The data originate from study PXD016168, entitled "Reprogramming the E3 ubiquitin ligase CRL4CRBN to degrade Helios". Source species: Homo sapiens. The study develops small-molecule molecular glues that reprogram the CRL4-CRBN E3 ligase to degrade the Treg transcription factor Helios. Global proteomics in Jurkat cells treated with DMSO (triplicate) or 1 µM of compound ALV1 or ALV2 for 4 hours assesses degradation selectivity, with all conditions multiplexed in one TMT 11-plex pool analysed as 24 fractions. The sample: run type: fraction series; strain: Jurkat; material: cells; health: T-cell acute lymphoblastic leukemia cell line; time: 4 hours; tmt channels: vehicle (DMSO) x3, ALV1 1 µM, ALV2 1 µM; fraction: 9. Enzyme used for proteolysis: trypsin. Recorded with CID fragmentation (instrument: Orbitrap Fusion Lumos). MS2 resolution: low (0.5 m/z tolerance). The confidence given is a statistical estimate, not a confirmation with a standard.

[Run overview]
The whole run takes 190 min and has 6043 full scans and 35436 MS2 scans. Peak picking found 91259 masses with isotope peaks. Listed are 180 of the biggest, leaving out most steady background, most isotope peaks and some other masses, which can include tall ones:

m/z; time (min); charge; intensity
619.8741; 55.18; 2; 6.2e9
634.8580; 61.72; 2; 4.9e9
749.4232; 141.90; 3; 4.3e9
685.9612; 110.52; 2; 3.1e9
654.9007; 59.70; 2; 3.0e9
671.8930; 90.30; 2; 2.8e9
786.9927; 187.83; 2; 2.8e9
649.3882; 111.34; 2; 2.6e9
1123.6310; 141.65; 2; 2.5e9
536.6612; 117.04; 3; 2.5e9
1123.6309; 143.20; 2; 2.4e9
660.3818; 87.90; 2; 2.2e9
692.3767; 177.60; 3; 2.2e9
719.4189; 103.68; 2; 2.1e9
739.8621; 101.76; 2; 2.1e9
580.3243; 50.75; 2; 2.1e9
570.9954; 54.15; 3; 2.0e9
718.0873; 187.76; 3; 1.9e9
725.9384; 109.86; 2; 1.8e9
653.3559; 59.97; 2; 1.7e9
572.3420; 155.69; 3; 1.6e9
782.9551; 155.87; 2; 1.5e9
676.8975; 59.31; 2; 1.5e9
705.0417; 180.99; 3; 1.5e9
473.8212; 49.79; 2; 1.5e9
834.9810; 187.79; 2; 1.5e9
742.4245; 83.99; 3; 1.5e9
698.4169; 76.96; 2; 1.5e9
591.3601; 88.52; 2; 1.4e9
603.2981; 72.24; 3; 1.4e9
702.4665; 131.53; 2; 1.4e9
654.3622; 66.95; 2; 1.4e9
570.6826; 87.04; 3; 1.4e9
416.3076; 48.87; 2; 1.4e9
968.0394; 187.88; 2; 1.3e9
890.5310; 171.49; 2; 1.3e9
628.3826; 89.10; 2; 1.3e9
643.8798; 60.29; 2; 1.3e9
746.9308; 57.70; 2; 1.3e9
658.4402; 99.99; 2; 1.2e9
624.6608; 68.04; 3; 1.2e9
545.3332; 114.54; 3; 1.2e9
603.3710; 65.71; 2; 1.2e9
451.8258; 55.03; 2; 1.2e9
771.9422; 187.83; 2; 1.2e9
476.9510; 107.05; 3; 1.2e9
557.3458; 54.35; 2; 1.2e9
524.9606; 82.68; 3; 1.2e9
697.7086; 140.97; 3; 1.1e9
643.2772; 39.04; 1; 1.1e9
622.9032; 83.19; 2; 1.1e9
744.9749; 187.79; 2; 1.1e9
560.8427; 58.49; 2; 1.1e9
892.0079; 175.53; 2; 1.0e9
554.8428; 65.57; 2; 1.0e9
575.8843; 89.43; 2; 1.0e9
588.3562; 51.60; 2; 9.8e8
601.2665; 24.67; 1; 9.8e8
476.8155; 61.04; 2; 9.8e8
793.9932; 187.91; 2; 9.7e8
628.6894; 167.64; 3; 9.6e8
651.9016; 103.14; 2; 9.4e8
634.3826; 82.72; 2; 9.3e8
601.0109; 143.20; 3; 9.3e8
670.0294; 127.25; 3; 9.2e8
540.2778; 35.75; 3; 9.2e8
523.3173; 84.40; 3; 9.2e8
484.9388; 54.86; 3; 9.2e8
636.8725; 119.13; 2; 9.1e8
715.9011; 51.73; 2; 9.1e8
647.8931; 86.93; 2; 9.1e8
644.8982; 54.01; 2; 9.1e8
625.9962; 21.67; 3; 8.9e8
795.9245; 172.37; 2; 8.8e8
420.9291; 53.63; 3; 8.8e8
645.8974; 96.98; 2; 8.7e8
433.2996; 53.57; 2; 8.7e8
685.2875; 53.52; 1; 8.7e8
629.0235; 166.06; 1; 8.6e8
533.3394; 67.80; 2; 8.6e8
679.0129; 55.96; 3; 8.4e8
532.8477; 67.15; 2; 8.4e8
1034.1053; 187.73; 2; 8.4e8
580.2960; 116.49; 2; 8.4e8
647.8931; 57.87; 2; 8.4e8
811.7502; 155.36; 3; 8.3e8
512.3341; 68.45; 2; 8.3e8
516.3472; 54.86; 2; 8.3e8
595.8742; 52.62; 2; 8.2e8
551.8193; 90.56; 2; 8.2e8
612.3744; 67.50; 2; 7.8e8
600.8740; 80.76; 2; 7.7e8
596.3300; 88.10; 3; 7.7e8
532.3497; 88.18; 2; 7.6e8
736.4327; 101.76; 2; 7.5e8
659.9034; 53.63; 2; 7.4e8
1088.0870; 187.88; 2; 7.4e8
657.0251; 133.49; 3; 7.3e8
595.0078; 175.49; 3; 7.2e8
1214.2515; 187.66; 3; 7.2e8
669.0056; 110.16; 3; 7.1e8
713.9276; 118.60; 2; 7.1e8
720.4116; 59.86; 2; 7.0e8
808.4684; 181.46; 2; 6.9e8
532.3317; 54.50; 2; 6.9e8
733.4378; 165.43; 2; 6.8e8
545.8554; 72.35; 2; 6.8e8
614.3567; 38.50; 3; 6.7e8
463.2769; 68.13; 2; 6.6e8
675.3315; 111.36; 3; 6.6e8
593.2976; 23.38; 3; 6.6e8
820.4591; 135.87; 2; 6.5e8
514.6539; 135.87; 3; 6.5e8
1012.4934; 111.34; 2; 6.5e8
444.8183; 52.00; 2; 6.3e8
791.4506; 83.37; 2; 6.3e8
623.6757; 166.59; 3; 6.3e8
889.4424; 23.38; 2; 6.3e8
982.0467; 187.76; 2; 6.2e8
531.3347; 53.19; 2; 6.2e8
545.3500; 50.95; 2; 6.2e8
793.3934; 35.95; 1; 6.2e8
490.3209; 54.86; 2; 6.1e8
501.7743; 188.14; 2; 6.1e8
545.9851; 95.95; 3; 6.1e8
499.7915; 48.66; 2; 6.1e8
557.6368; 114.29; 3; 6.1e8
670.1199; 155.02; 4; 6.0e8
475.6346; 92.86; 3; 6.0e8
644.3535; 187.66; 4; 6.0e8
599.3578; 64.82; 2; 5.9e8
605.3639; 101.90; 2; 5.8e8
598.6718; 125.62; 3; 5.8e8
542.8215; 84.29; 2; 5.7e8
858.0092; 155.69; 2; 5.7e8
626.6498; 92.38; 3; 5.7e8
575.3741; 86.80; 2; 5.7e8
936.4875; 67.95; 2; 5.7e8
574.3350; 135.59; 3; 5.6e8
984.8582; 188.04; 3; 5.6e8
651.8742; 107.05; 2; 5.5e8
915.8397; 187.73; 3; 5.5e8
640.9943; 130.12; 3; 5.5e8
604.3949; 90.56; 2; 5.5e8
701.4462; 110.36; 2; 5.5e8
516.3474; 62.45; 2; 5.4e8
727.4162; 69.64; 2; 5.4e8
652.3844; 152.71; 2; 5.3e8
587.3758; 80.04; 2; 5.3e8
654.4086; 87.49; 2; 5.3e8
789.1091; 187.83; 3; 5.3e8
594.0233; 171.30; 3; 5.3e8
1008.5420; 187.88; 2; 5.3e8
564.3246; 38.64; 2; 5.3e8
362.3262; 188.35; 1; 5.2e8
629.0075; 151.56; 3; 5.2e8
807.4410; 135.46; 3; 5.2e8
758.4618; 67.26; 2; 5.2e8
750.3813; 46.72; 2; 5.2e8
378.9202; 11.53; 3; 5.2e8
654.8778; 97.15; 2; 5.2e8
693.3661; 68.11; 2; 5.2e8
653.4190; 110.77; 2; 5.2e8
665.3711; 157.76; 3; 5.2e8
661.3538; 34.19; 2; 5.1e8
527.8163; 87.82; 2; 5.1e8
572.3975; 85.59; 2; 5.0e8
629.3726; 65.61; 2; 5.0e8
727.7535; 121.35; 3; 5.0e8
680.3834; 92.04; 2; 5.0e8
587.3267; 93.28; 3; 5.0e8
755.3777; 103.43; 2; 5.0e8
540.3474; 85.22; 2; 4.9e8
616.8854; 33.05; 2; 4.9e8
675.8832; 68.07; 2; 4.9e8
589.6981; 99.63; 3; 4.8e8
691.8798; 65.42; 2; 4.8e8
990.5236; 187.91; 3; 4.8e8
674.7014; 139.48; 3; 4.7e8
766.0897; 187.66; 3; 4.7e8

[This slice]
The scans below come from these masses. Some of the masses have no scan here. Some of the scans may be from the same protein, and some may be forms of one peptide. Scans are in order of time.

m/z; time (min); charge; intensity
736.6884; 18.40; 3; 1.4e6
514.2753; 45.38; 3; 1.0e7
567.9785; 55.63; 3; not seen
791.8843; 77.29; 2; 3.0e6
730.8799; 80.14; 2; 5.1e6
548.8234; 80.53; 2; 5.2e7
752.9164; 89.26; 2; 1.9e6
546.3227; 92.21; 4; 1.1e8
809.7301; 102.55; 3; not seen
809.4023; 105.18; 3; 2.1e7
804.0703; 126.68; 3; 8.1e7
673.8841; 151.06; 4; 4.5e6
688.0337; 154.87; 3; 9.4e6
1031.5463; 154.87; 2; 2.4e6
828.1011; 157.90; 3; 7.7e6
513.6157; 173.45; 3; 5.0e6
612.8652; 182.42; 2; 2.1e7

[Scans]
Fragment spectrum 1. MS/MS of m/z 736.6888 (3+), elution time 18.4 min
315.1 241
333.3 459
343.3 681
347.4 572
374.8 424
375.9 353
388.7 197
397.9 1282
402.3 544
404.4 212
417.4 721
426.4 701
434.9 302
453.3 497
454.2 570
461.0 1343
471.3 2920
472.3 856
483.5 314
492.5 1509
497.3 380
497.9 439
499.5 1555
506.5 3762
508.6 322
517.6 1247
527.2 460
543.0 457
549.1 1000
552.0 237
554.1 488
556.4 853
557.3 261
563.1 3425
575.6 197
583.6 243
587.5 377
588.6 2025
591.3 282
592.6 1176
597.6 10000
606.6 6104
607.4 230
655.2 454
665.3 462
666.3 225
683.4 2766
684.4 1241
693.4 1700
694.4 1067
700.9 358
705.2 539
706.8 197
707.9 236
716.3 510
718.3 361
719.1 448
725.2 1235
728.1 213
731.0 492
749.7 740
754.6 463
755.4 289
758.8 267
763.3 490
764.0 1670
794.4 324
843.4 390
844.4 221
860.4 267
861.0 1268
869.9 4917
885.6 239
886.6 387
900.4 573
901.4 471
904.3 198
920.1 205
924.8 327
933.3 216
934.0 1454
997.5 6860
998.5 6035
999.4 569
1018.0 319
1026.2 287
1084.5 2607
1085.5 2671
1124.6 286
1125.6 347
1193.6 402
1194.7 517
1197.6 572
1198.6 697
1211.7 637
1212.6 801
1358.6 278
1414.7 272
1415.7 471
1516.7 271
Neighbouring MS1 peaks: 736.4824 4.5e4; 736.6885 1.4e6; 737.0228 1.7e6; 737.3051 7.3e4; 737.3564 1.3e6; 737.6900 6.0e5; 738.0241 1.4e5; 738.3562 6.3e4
Likeliest peptide: (+229.16)-ATPGHTGC(+57.02)LSPGC(+57.02)PDQPAR - firm, 99%
Annotated peaks: {"y3": 343.3, "b6^2": 397.9, "b2": 402.3, "y4-H2O": 453.3, "y4-NH3": 454.2, "y4": 471.3, "y4 isotope": 472.3, "y9^2": 499.5, "b8^2": 506.5, "b4": 556.4, "b4 isotope": 557.3, "b9^2": 563.1, "b10^2": 606.6, "y6": 683.4, "y6 isotope": 684.4, "b5": 693.4, "y13^2": 707.9, "b6": 794.4, "y7": 843.4, "y7 isotope": 844.4, "y8": 900.4, "y9": 997.5, "y10": 1084.5, "b9": 1124.6, "b10-H2O": 1193.6, "y11": 1197.6, "b10": 1211.7, "y13": 1414.7}

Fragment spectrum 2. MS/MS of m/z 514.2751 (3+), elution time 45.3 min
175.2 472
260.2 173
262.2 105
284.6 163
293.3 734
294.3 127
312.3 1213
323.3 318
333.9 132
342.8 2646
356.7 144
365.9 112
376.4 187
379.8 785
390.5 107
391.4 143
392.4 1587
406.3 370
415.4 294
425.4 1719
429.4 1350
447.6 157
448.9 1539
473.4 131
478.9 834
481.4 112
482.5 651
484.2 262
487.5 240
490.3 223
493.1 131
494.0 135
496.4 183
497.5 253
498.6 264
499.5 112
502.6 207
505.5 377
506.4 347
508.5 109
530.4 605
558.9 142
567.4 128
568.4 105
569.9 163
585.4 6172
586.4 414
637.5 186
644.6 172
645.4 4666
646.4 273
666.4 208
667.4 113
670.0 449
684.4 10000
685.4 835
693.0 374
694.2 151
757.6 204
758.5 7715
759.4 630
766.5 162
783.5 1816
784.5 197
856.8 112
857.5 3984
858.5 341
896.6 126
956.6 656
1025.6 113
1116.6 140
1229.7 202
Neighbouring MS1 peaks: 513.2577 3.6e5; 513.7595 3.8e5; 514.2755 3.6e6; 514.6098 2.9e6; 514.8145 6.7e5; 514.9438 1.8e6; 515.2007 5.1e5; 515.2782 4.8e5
Likeliest peptide: (+229.16)-GQDDLVVC(+57.02)LHR - firm, 99%
Annotated peaks: {"y1": 175.2, "y4^2": 293.3, "y2": 312.3, "y5^2": 342.8, "b5^2": 379.8, "y6^2": 392.4, "b2": 415.4, "y3": 425.4, "b6^2": 429.4, "y7^2": 448.9, "b7^2": 478.9, "y8-H2O^2": 497.5, "b3": 530.4, "y4": 585.4, "y4 isotope": 586.4, "b4": 645.4, "b4 isotope": 646.4, "y5": 684.4, "y5 isotope": 685.4, "b5": 758.5, "b5 isotope": 759.4, "y6": 783.5, "y6 isotope": 784.5, "b6": 857.5, "b6 isotope": 858.5, "y7": 896.6, "b7": 956.6, "b8": 1116.6, "b9": 1229.7}

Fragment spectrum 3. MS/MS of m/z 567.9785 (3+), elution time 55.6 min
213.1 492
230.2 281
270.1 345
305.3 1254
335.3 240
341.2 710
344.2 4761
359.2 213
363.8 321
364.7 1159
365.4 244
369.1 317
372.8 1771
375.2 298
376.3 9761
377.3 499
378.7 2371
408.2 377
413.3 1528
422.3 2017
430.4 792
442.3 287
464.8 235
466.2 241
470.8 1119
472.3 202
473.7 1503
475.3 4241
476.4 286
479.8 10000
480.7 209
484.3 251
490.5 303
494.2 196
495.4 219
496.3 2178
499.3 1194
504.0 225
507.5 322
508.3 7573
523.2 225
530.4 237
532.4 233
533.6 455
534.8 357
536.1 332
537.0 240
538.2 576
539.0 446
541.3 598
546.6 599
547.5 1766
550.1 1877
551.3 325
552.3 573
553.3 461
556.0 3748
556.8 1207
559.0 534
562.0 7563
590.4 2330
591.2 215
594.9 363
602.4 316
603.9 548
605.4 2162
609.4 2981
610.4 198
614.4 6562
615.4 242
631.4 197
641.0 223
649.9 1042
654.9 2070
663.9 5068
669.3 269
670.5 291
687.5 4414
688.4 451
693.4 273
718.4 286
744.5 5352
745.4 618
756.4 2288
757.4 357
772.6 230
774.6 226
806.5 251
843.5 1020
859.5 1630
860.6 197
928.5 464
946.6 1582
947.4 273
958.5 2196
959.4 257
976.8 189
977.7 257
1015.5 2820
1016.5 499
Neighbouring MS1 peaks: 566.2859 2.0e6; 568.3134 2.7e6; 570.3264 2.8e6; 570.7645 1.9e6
Likeliest peptide: (+229.16)-EHLFSDGPDVK(+229.16) - firm, 99%
Annotated peaks: {"b3^2": 305.3, "y4^2": 344.2, "b1": 359.2, "y5^2": 372.8, "y1": 376.3, "y1 isotope": 377.3, "b4^2": 378.7, "b5-H2O^2": 413.3, "b5^2": 422.3, "y6^2": 430.4, "b6-H2O^2": 470.8, "y7^2": 473.7, "y2": 475.3, "y2 isotope": 476.4, "b6^2": 479.8, "b2": 496.3, "b7-H2O^2": 499.3, "b7^2": 508.3, "y8^2": 547.5, "parent-H2O^3": 562.0, "y3": 590.4, "y9^2": 603.9, "b9-H2O^2": 605.4, "b3": 609.4, "b3 isotope": 610.4, "b9^2": 614.4, "b10-H2O^2": 654.9, "b10^2": 663.9, "y4-NH3": 670.5, "y4": 687.5, "y4 isotope": 688.4, "y5": 744.5, "y5 isotope": 745.4, "b4": 756.4, "b4 isotope": 757.4, "b5": 843.5, "y6": 859.5, "y6 isotope": 860.6, "y7": 946.6, "y7 isotope": 947.4, "b6": 958.5, "b6 isotope": 959.4, "b7": 1015.5, "b7 isotope": 1016.5}

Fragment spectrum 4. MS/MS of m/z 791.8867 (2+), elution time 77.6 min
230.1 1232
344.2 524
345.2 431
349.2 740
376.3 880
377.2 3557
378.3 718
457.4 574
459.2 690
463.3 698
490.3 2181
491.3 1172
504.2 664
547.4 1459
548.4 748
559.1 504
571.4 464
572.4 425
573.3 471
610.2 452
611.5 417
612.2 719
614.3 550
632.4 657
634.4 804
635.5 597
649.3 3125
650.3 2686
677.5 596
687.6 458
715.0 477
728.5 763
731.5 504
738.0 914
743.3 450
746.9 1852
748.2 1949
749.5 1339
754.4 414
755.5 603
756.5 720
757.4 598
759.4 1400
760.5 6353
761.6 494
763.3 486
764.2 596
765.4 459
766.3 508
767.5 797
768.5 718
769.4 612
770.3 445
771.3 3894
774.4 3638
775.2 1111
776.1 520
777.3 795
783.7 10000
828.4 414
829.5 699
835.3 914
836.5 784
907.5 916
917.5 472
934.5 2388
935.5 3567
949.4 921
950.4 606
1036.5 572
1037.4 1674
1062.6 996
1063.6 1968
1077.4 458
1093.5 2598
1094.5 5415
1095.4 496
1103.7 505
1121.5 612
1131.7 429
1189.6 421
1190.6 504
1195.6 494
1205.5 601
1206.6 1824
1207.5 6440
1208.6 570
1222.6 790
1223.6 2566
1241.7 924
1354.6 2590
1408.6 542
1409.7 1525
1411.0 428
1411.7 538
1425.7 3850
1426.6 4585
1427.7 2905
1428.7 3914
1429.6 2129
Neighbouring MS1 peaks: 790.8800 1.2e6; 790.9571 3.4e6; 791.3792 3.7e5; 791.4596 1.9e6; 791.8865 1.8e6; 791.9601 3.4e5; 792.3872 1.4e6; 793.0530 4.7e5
Likeliest peptide: (+229.16)-FLGSNGEQC(+57.02)WR - firm, 99%
Annotated peaks: {"y2-NH3": 344.2, "a1": 349.2, "b1": 377.2, "b1 isotope": 378.3, "b2": 490.3, "y3-NH3": 504.2, "b3": 547.4, "y4-NH3": 632.4, "b4": 634.4, "y4": 649.3, "y6": 835.3, "b7-NH3": 917.5, "b7": 934.5, "y7": 949.4, "y7 isotope": 950.4, "y8": 1036.5, "b8": 1062.6, "y9": 1093.5, "y10-NH3": 1189.6, "b9-NH3": 1205.5, "y10": 1206.6, "b9": 1222.6, "b10": 1408.6}

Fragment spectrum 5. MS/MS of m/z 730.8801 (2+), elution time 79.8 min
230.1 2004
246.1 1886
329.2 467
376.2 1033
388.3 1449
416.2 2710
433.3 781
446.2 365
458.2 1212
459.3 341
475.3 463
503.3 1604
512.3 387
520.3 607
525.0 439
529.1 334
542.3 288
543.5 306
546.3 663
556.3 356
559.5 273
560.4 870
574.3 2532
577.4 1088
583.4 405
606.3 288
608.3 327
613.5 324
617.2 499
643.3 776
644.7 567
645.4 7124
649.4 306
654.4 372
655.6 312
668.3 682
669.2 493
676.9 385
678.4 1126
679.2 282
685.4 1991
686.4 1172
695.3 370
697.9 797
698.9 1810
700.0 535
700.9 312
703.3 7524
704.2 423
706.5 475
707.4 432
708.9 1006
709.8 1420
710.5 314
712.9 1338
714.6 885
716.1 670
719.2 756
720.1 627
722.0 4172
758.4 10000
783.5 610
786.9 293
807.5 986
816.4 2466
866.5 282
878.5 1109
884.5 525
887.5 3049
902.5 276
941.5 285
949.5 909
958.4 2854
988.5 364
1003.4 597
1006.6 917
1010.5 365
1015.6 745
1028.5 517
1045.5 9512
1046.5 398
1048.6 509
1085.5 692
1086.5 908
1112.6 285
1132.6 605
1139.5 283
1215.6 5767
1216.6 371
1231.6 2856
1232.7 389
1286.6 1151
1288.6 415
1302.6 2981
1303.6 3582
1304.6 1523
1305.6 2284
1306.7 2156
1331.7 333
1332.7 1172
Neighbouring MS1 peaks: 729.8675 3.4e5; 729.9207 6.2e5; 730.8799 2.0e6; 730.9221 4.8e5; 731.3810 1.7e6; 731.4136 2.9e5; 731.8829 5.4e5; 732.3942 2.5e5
Likeliest peptide: (+229.16)-WSAALPC(+57.02)AEAR - firm, 99%
Annotated peaks: {"y2": 246.1, "a1": 388.3, "b1": 416.2, "y4": 446.2, "a2": 475.3, "b2": 503.3, "a3": 546.3, "b3-H2O": 556.3, "b3": 574.3, "y5": 606.3, "b4": 645.4, "y6-H2O": 685.4, "y6-H2O isotope": 686.4, "y6": 703.3, "y6 isotope": 704.2, "parent-H2O^2": 722.0, "b5": 758.4, "y7": 816.4, "y8": 887.5, "y9-NH3": 941.5, "y9": 958.4, "b7": 1015.6, "y10-NH3": 1028.5, "y10": 1045.5, "y10 isotope": 1046.5, "b8": 1086.5, "b9": 1215.6, "b9 isotope": 1216.6, "b10": 1286.6}

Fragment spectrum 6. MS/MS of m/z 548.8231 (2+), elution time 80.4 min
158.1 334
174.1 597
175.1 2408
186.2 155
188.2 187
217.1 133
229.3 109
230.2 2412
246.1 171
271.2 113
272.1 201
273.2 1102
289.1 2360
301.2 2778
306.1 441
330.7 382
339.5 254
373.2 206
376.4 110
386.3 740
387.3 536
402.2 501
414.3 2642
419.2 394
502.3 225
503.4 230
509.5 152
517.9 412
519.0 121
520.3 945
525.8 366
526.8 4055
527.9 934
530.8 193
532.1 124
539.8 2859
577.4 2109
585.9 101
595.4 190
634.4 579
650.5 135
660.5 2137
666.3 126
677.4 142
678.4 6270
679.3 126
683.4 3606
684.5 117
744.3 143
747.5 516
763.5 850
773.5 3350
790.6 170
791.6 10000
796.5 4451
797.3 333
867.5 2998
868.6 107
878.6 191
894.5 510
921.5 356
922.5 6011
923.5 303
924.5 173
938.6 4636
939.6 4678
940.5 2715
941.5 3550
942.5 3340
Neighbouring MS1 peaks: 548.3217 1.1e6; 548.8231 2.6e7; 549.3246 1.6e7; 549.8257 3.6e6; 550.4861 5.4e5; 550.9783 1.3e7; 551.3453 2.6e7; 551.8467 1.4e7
Likeliest peptide: (+229.16)-AIYTIMR - firm, 99%
Annotated peaks: {"y1-NH3": 158.1, "y1": 175.1, "a1": 273.2, "y2-NH3": 289.1, "b1": 301.2, "y2": 306.1, "a2": 386.3, "y3-NH3": 402.2, "b2": 414.3, "y3": 419.2, "y4-H2O": 502.3, "y4-NH3": 503.4, "y4": 520.3, "parent-H2O^2": 539.8, "b3": 577.4, "b4-H2O": 660.5, "b4": 678.4, "b4 isotope": 679.3, "y5": 683.4, "y5 isotope": 684.5, "a5": 763.5, "b5-H2O": 773.5, "b5": 791.6, "y6": 796.5, "y6 isotope": 797.3, "a6": 894.5, "b6": 922.5, "b6 isotope": 923.5}

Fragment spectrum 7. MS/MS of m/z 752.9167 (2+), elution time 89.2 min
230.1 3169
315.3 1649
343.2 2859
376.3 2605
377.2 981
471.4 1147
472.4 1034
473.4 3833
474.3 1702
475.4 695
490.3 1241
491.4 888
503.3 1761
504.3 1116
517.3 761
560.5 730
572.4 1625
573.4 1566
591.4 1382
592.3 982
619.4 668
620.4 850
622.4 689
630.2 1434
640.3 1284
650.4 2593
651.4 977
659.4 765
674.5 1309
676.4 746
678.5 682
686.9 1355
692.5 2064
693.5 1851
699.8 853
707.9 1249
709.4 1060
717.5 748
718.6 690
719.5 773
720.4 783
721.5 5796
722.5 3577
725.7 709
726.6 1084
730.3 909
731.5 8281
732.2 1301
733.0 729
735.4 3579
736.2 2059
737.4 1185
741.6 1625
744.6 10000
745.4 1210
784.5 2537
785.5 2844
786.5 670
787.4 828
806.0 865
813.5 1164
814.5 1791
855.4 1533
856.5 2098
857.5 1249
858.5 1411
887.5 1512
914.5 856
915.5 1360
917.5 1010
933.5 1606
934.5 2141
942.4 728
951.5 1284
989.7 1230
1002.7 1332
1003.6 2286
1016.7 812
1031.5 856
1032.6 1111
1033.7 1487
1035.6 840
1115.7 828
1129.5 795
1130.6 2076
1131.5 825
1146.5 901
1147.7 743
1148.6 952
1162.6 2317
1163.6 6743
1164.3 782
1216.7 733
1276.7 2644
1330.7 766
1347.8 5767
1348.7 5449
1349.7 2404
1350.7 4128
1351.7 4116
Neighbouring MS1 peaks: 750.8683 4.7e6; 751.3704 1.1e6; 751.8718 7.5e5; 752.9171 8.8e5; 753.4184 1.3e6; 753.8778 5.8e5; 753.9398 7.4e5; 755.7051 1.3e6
Likeliest peptide: (+229.16)-IC(+57.02)FYTTNK(+229.16) - firm, 99%
Annotated peaks: {"a1": 315.3, "b1": 343.2, "y1": 376.3, "y2": 490.3, "b2": 503.3, "y3": 591.4, "a3": 622.4, "b3": 650.4, "b3 isotope": 651.4, "y4": 692.5, "b4": 813.5, "y5": 855.4, "b5": 914.5, "b7": 1129.5, "y7": 1162.6}

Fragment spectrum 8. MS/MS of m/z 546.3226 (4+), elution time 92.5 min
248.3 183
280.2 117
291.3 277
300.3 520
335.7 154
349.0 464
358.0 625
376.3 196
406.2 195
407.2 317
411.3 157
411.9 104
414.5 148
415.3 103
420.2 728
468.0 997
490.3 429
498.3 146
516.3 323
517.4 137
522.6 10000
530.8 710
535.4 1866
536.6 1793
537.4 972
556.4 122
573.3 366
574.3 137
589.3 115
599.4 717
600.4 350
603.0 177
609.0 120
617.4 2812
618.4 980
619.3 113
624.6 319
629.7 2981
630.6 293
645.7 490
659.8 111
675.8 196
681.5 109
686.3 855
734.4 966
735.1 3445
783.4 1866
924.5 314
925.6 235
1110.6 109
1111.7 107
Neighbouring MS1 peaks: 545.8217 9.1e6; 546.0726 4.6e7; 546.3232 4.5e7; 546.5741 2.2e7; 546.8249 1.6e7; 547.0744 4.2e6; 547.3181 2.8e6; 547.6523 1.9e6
Likeliest peptide: no reliable match

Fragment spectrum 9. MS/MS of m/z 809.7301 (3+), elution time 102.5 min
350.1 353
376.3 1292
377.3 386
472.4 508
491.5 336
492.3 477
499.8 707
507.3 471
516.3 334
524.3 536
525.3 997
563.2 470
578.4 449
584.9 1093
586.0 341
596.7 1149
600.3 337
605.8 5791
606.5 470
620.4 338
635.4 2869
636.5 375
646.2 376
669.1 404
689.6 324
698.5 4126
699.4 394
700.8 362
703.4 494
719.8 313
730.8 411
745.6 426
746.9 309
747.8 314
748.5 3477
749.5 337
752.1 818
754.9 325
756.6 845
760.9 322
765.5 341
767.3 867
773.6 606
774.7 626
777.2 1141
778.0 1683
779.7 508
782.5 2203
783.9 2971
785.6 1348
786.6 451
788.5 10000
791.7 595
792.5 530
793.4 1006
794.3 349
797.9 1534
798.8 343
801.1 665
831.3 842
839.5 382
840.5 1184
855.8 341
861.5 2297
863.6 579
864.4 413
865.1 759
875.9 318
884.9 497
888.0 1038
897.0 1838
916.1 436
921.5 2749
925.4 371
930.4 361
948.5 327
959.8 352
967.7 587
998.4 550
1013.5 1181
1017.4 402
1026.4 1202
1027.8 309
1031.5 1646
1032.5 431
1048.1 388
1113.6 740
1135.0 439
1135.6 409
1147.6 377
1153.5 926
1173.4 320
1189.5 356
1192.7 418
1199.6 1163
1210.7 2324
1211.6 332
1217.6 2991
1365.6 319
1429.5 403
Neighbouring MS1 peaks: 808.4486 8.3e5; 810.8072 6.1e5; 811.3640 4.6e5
Likeliest peptide: (+229.16)-M(+15.99)TC(+57.02)EYTWPN(+0.98)HLLGSDK(+229.16) - firm, 99%
Annotated peaks: {"y1": 376.3, "y3": 578.4, "y9^2": 605.8, "y4": 635.4, "y4 isotope": 636.5, "y10^2": 698.5, "y5": 748.5, "b4": 767.3, "b10^2": 783.9, "y12^2": 831.3, "b11^2": 840.5, "y6": 861.5, "b12-H2O^2": 888.0, "b12^2": 897.0, "b13^2": 925.4, "b5": 930.4, "b6-H2O": 1013.5, "b15^2 or y15^2": 1026.4, "b6": 1031.5, "b6 isotope": 1032.5, "y8": 1113.6, "b7-H2O": 1199.6, "y9": 1210.7, "y9 isotope": 1211.6, "b7": 1217.6}

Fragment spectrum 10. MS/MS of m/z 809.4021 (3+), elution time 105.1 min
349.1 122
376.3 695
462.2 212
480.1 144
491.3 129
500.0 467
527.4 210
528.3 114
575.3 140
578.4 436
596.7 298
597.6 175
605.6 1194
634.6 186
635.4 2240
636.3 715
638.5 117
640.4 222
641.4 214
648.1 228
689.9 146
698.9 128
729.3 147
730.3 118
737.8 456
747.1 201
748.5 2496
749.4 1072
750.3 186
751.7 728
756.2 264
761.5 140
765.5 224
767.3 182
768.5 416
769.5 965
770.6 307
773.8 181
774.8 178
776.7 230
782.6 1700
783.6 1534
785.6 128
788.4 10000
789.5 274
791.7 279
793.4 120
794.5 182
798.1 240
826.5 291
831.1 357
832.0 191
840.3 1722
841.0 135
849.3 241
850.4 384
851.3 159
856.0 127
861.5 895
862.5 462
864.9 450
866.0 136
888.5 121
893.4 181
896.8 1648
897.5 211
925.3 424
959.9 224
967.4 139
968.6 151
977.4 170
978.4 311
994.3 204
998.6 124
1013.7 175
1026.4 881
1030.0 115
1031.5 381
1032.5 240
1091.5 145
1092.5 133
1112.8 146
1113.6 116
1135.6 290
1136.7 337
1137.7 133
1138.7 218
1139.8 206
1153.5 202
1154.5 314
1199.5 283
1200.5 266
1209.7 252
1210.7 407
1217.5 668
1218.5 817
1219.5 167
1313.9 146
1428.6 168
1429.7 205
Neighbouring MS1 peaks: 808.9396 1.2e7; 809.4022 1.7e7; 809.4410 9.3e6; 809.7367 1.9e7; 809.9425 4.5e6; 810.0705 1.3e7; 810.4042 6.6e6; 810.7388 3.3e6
Compared with scan 9, this peptide measures about 0.98 Da lighter. Shared peaks include scan 9's b11^2, b12^2, y1, y3, y4, y5, y6 and y9^2.
Likeliest peptide: (+229.16)-M(+15.99)TC(+57.02)EYTWPNHLLGSDK(+229.16) - firm, 99%
Annotated peaks: {"y1": 376.3, "y3": 578.4, "y9^2": 605.6, "y4": 635.4, "y4 isotope": 636.3, "y5": 748.5, "y5 isotope": 749.4, "b11^2": 840.3, "y6": 861.5, "y6 isotope": 862.5, "b12^2": 896.8, "b15^2": 1026.4, "b6": 1031.5, "b6 isotope": 1032.5, "b7-H2O": 1199.5, "b7-H2O isotope": 1200.5, "y9": 1209.7, "b7": 1217.5}

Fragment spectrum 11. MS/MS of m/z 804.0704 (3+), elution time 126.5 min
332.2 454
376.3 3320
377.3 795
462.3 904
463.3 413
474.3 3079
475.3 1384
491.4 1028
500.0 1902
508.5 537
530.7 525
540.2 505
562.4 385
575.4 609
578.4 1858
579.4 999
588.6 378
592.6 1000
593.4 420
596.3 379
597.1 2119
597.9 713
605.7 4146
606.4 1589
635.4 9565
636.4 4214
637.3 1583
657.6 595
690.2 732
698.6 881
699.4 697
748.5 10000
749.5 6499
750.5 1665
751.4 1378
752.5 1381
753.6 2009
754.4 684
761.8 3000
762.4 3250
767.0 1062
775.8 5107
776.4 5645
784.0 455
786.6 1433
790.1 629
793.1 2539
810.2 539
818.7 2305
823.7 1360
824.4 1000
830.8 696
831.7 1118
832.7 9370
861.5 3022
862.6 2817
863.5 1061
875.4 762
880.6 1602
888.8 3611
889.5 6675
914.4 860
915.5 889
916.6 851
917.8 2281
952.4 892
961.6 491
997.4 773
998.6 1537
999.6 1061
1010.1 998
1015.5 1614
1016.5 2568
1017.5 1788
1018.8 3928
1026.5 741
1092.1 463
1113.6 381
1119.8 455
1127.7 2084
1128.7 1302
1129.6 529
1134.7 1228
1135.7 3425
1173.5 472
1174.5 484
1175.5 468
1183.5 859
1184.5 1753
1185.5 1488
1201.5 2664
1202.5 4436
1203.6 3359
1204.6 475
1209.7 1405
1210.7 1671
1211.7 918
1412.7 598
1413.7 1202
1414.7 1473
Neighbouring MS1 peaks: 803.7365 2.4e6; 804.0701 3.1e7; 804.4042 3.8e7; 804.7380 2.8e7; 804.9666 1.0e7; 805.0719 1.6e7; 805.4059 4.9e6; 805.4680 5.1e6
Relative to scan 10, the neutral mass is about 16.00 Da lighter. Shared peaks include that scan's y1, y3, y4, y5, y6, y9 and y9^2. Shifted by that mass, divided by the ion's charge: scan 10's b6 to 1015.5, b7 to 1201.5, b12^2 to 888.8.
Likeliest peptide: (+229.16)-MTC(+57.02)EYTWPNHLLGSDK(+229.16) - firm, 99%
Annotated peaks: {"y1": 376.3, "y1 isotope": 377.3, "b2": 462.3, "y2-NH3": 474.3, "y2": 491.4, "y7^2 or y11^3": 500.0, "y3": 578.4, "y9^2": 605.7, "y4": 635.4, "y4 isotope": 636.4, "y10^2": 698.6, "y5": 748.5, "b10^2": 775.8, "y12^2": 830.8, "y6": 861.5, "b12^2": 888.8, "b5": 914.4, "b6-H2O": 997.4, "y7": 998.6, "y7 isotope": 999.6, "b6": 1015.5, "y15-H2O^2": 1016.5, "a7": 1173.5, "b7-H2O": 1183.5, "b7": 1201.5, "y9": 1209.7, "b9": 1412.7}

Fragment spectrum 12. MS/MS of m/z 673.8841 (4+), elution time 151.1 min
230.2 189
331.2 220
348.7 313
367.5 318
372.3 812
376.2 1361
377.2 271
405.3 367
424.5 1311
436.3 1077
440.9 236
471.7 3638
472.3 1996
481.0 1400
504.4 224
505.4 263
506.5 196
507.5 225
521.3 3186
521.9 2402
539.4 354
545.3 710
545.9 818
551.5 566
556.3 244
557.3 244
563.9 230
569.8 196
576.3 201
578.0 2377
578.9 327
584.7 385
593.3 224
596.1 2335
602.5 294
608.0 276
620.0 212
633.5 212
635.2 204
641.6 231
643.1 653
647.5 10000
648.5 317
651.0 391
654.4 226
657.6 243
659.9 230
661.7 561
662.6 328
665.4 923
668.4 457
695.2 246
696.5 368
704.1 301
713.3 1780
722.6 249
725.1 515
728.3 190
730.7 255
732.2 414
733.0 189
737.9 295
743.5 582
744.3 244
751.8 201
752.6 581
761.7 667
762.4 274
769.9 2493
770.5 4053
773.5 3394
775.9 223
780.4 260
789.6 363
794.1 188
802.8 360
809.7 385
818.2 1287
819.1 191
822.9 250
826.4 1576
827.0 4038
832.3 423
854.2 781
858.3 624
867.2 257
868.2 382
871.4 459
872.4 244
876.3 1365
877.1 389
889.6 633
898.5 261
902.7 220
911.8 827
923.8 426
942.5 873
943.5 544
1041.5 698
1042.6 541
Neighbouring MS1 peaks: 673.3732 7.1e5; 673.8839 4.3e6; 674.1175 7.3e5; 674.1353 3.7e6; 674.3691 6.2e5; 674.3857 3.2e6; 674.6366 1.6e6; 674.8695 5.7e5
Likeliest peptide: (+229.16)-TPEDAQAVINAYTEINK(+229.16)K(+229.16) - firm, 99%
Annotated peaks: {"b1": 331.2, "b5^2": 372.3, "y1": 376.2, "y1 isotope": 377.2, "y3^2": 424.5, "b6^2": 436.3, "b7^2": 471.7, "y4^2": 481.0, "b8^2": 521.3, "b3": 557.3, "b9^2": 578.0, "y6^2": 596.1, "y9^2": 769.9, "y10^2": 826.4, "b6": 871.4, "b6 isotope": 872.4, "y11^2": 876.3, "y12^2": 911.8, "b7": 942.5, "b7 isotope": 943.5, "b8": 1041.5, "b8 isotope": 1042.6}

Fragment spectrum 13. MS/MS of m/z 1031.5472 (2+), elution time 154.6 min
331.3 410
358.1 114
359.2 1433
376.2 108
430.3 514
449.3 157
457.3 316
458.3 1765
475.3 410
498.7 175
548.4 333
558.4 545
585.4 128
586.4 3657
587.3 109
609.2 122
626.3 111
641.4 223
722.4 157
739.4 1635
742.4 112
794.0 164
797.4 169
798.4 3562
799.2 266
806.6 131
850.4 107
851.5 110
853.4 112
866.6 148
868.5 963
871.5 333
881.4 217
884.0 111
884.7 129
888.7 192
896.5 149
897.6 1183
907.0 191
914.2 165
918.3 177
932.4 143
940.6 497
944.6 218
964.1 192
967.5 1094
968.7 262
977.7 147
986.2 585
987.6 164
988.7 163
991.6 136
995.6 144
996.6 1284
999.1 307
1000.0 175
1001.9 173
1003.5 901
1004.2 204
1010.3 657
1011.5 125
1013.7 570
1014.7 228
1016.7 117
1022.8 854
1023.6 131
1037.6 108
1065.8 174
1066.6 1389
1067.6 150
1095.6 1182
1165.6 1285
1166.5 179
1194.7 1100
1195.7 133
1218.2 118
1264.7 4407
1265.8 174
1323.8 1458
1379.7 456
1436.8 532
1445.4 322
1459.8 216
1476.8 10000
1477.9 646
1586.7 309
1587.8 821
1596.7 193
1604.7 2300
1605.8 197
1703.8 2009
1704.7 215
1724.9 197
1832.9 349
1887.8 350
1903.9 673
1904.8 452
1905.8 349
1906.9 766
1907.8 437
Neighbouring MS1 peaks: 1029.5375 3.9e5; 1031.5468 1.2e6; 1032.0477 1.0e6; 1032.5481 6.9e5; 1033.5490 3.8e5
Likeliest peptide: (+229.16)-EVQPDVVVVELC(+57.02)QYR - firm, 99%
Annotated peaks: {"a1": 331.3, "b1": 359.2, "a2": 430.3, "b2": 458.3, "y7-H2O^2": 475.3, "a3": 558.4, "b3": 586.4, "b3 isotope": 587.3, "y4": 626.3, "y5": 739.4, "b5": 798.4, "y6": 868.5, "b6": 897.6, "y7": 967.5, "b7": 996.6, "parent-H2O^2": 1022.8, "y8": 1066.6, "y8 isotope": 1067.6, "b8": 1095.6, "y9": 1165.6, "y9 isotope": 1166.5, "b9": 1194.7, "b9 isotope": 1195.7, "y10": 1264.7, "y10 isotope": 1265.8, "b10": 1323.8, "y11": 1379.7, "b11": 1436.8, "y12-NH3": 1459.8, "y12": 1476.8, "y12 isotope": 1477.9, "y13-H2O": 1586.7, "y13-NH3": 1587.8, "y13": 1604.7, "y13 isotope": 1605.8, "y14": 1703.8, "y14 isotope": 1704.7, "b13": 1724.9}

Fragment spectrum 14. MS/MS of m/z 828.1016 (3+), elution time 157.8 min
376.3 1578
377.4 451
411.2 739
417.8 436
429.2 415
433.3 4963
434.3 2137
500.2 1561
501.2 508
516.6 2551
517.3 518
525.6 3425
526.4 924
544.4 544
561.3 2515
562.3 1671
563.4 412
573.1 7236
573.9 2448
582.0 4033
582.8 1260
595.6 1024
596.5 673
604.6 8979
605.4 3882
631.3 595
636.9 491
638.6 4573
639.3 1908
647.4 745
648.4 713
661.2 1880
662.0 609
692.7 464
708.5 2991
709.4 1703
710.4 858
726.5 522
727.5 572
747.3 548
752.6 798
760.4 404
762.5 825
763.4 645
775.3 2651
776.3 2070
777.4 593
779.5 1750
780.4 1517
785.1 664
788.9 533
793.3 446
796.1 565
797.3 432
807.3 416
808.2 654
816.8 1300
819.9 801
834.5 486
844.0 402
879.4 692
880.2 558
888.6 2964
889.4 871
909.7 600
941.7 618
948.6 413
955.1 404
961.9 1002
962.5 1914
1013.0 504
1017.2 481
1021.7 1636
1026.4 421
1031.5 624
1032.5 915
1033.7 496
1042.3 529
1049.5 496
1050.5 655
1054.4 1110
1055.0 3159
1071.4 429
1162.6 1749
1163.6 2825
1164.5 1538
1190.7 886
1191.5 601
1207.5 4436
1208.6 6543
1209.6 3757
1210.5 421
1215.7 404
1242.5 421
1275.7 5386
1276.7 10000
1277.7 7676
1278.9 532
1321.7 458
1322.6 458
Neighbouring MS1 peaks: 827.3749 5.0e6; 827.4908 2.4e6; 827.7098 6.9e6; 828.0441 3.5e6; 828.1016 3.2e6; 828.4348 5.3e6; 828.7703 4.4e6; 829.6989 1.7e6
Likeliest peptide: (+229.16)-QQEFADTLLPDSEAFQGK(+229.16) - firm, 99%
Annotated peaks: {"y1": 376.3, "y1 isotope": 377.4, "y2": 433.3, "y3": 561.3, "y9^2": 604.6, "b9^2": 638.6, "y10^2": 661.2, "y4": 708.5, "y4 isotope": 709.4, "y5": 779.5, "b6": 948.6, "b15^2": 961.9, "b7-H2O": 1031.5, "b7-NH3": 1032.5, "b7-NH3 isotope": 1033.7, "b7": 1049.5, "b8": 1162.6, "y9": 1207.5, "b9": 1275.7}

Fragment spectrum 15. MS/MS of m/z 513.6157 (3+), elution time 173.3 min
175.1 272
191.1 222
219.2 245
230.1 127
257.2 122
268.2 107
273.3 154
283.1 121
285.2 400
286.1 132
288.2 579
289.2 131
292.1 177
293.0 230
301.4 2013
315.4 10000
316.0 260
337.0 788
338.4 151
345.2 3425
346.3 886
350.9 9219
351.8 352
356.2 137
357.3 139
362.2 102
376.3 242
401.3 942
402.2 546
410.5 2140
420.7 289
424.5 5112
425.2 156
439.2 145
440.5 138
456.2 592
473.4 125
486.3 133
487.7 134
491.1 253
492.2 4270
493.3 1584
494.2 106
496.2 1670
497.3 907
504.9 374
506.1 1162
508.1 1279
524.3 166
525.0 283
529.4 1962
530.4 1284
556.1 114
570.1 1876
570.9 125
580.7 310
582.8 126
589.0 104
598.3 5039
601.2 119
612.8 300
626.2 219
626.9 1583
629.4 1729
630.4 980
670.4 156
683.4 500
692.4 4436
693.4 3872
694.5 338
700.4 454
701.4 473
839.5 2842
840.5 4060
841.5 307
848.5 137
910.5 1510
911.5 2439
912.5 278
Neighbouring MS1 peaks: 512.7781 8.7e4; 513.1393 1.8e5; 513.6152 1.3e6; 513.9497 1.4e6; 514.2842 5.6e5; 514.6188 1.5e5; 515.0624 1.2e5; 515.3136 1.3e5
Likeliest peptide: (+229.16)-N(+0.98)FHAFYQLLR - firm, 98%
Annotated peaks: {"y1": 175.1, "y2": 288.2, "b3^2": 315.4, "b1": 345.2, "b4^2": 350.9, "y3": 401.3, "b5^2": 424.5, "b2": 492.2, "b2 isotope": 493.3, "b6^2": 506.1, "y4": 529.4, "b7^2": 570.1, "b8^2": 626.2, "b3": 629.4, "y5": 692.4, "b4": 700.4, "y6": 839.5, "y7": 910.5}

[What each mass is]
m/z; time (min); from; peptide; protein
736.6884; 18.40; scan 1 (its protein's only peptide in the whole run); (+229.16)-ATPGHTGC(+57.02)LSPGC(+57.02)PDQPAR; PIDD1 (rests on one peptide)
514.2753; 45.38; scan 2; (+229.16)-GQDDLVVC(+57.02)LHR; MYO1G
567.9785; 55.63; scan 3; (+229.16)-EHLFSDGPDVK(+229.16); SPG11
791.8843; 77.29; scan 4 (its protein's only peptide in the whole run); (+229.16)-FLGSNGEQC(+57.02)WR; CEP120 (rests on one peptide)
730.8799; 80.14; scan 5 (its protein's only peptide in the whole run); (+229.16)-WSAALPC(+57.02)AEAR; TRMT44 (rests on one peptide)
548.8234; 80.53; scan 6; (+229.16)-AIYTIMR; MYO1G
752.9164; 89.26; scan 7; (+229.16)-IC(+57.02)FYTTNK(+229.16); SPG11
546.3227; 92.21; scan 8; unassigned; -
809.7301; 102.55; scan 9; (+229.16)-M(+15.99)TC(+57.02)EYTWPN(+0.98)HLLGSDK(+229.16); MYO1G
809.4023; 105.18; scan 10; (+229.16)-M(+15.99)TC(+57.02)EYTWPNHLLGSDK(+229.16); MYO1G
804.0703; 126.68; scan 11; (+229.16)-MTC(+57.02)EYTWPNHLLGSDK(+229.16); MYO1G
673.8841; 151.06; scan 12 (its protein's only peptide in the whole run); (+229.16)-TPEDAQAVINAYTEINK(+229.16)K(+229.16); LARP7 (rests on one peptide)
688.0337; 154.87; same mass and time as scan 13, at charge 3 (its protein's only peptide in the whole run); (+229.16)-EVQPDVVVVELC(+57.02)QYR; TRABD (rests on one peptide)
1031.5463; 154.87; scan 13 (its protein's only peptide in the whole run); (+229.16)-EVQPDVVVVELC(+57.02)QYR; TRABD (rests on one peptide)
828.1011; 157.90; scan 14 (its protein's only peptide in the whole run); (+229.16)-QQEFADTLLPDSEAFQGK(+229.16); DNAJC16 (rests on one peptide)
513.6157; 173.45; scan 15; (+229.16)-N(+0.98)FHAFYQLLR; MYO1G
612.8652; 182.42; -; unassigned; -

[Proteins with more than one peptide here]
- Scans 2, 6, 9, 10, 11 and 15: 4 peptides of Unconventional myosin-Ig (MYO1G, B0I1T2). These scans cover residues 200-209, 653-668, 735-741 and 935-945 of its 1018 residues.
- Scans 3 and 7: 2 peptides of Spatacsin (SPG11, Q96JI7). These scans cover residues 759-766 and 1630-1640 of its 2443 residues.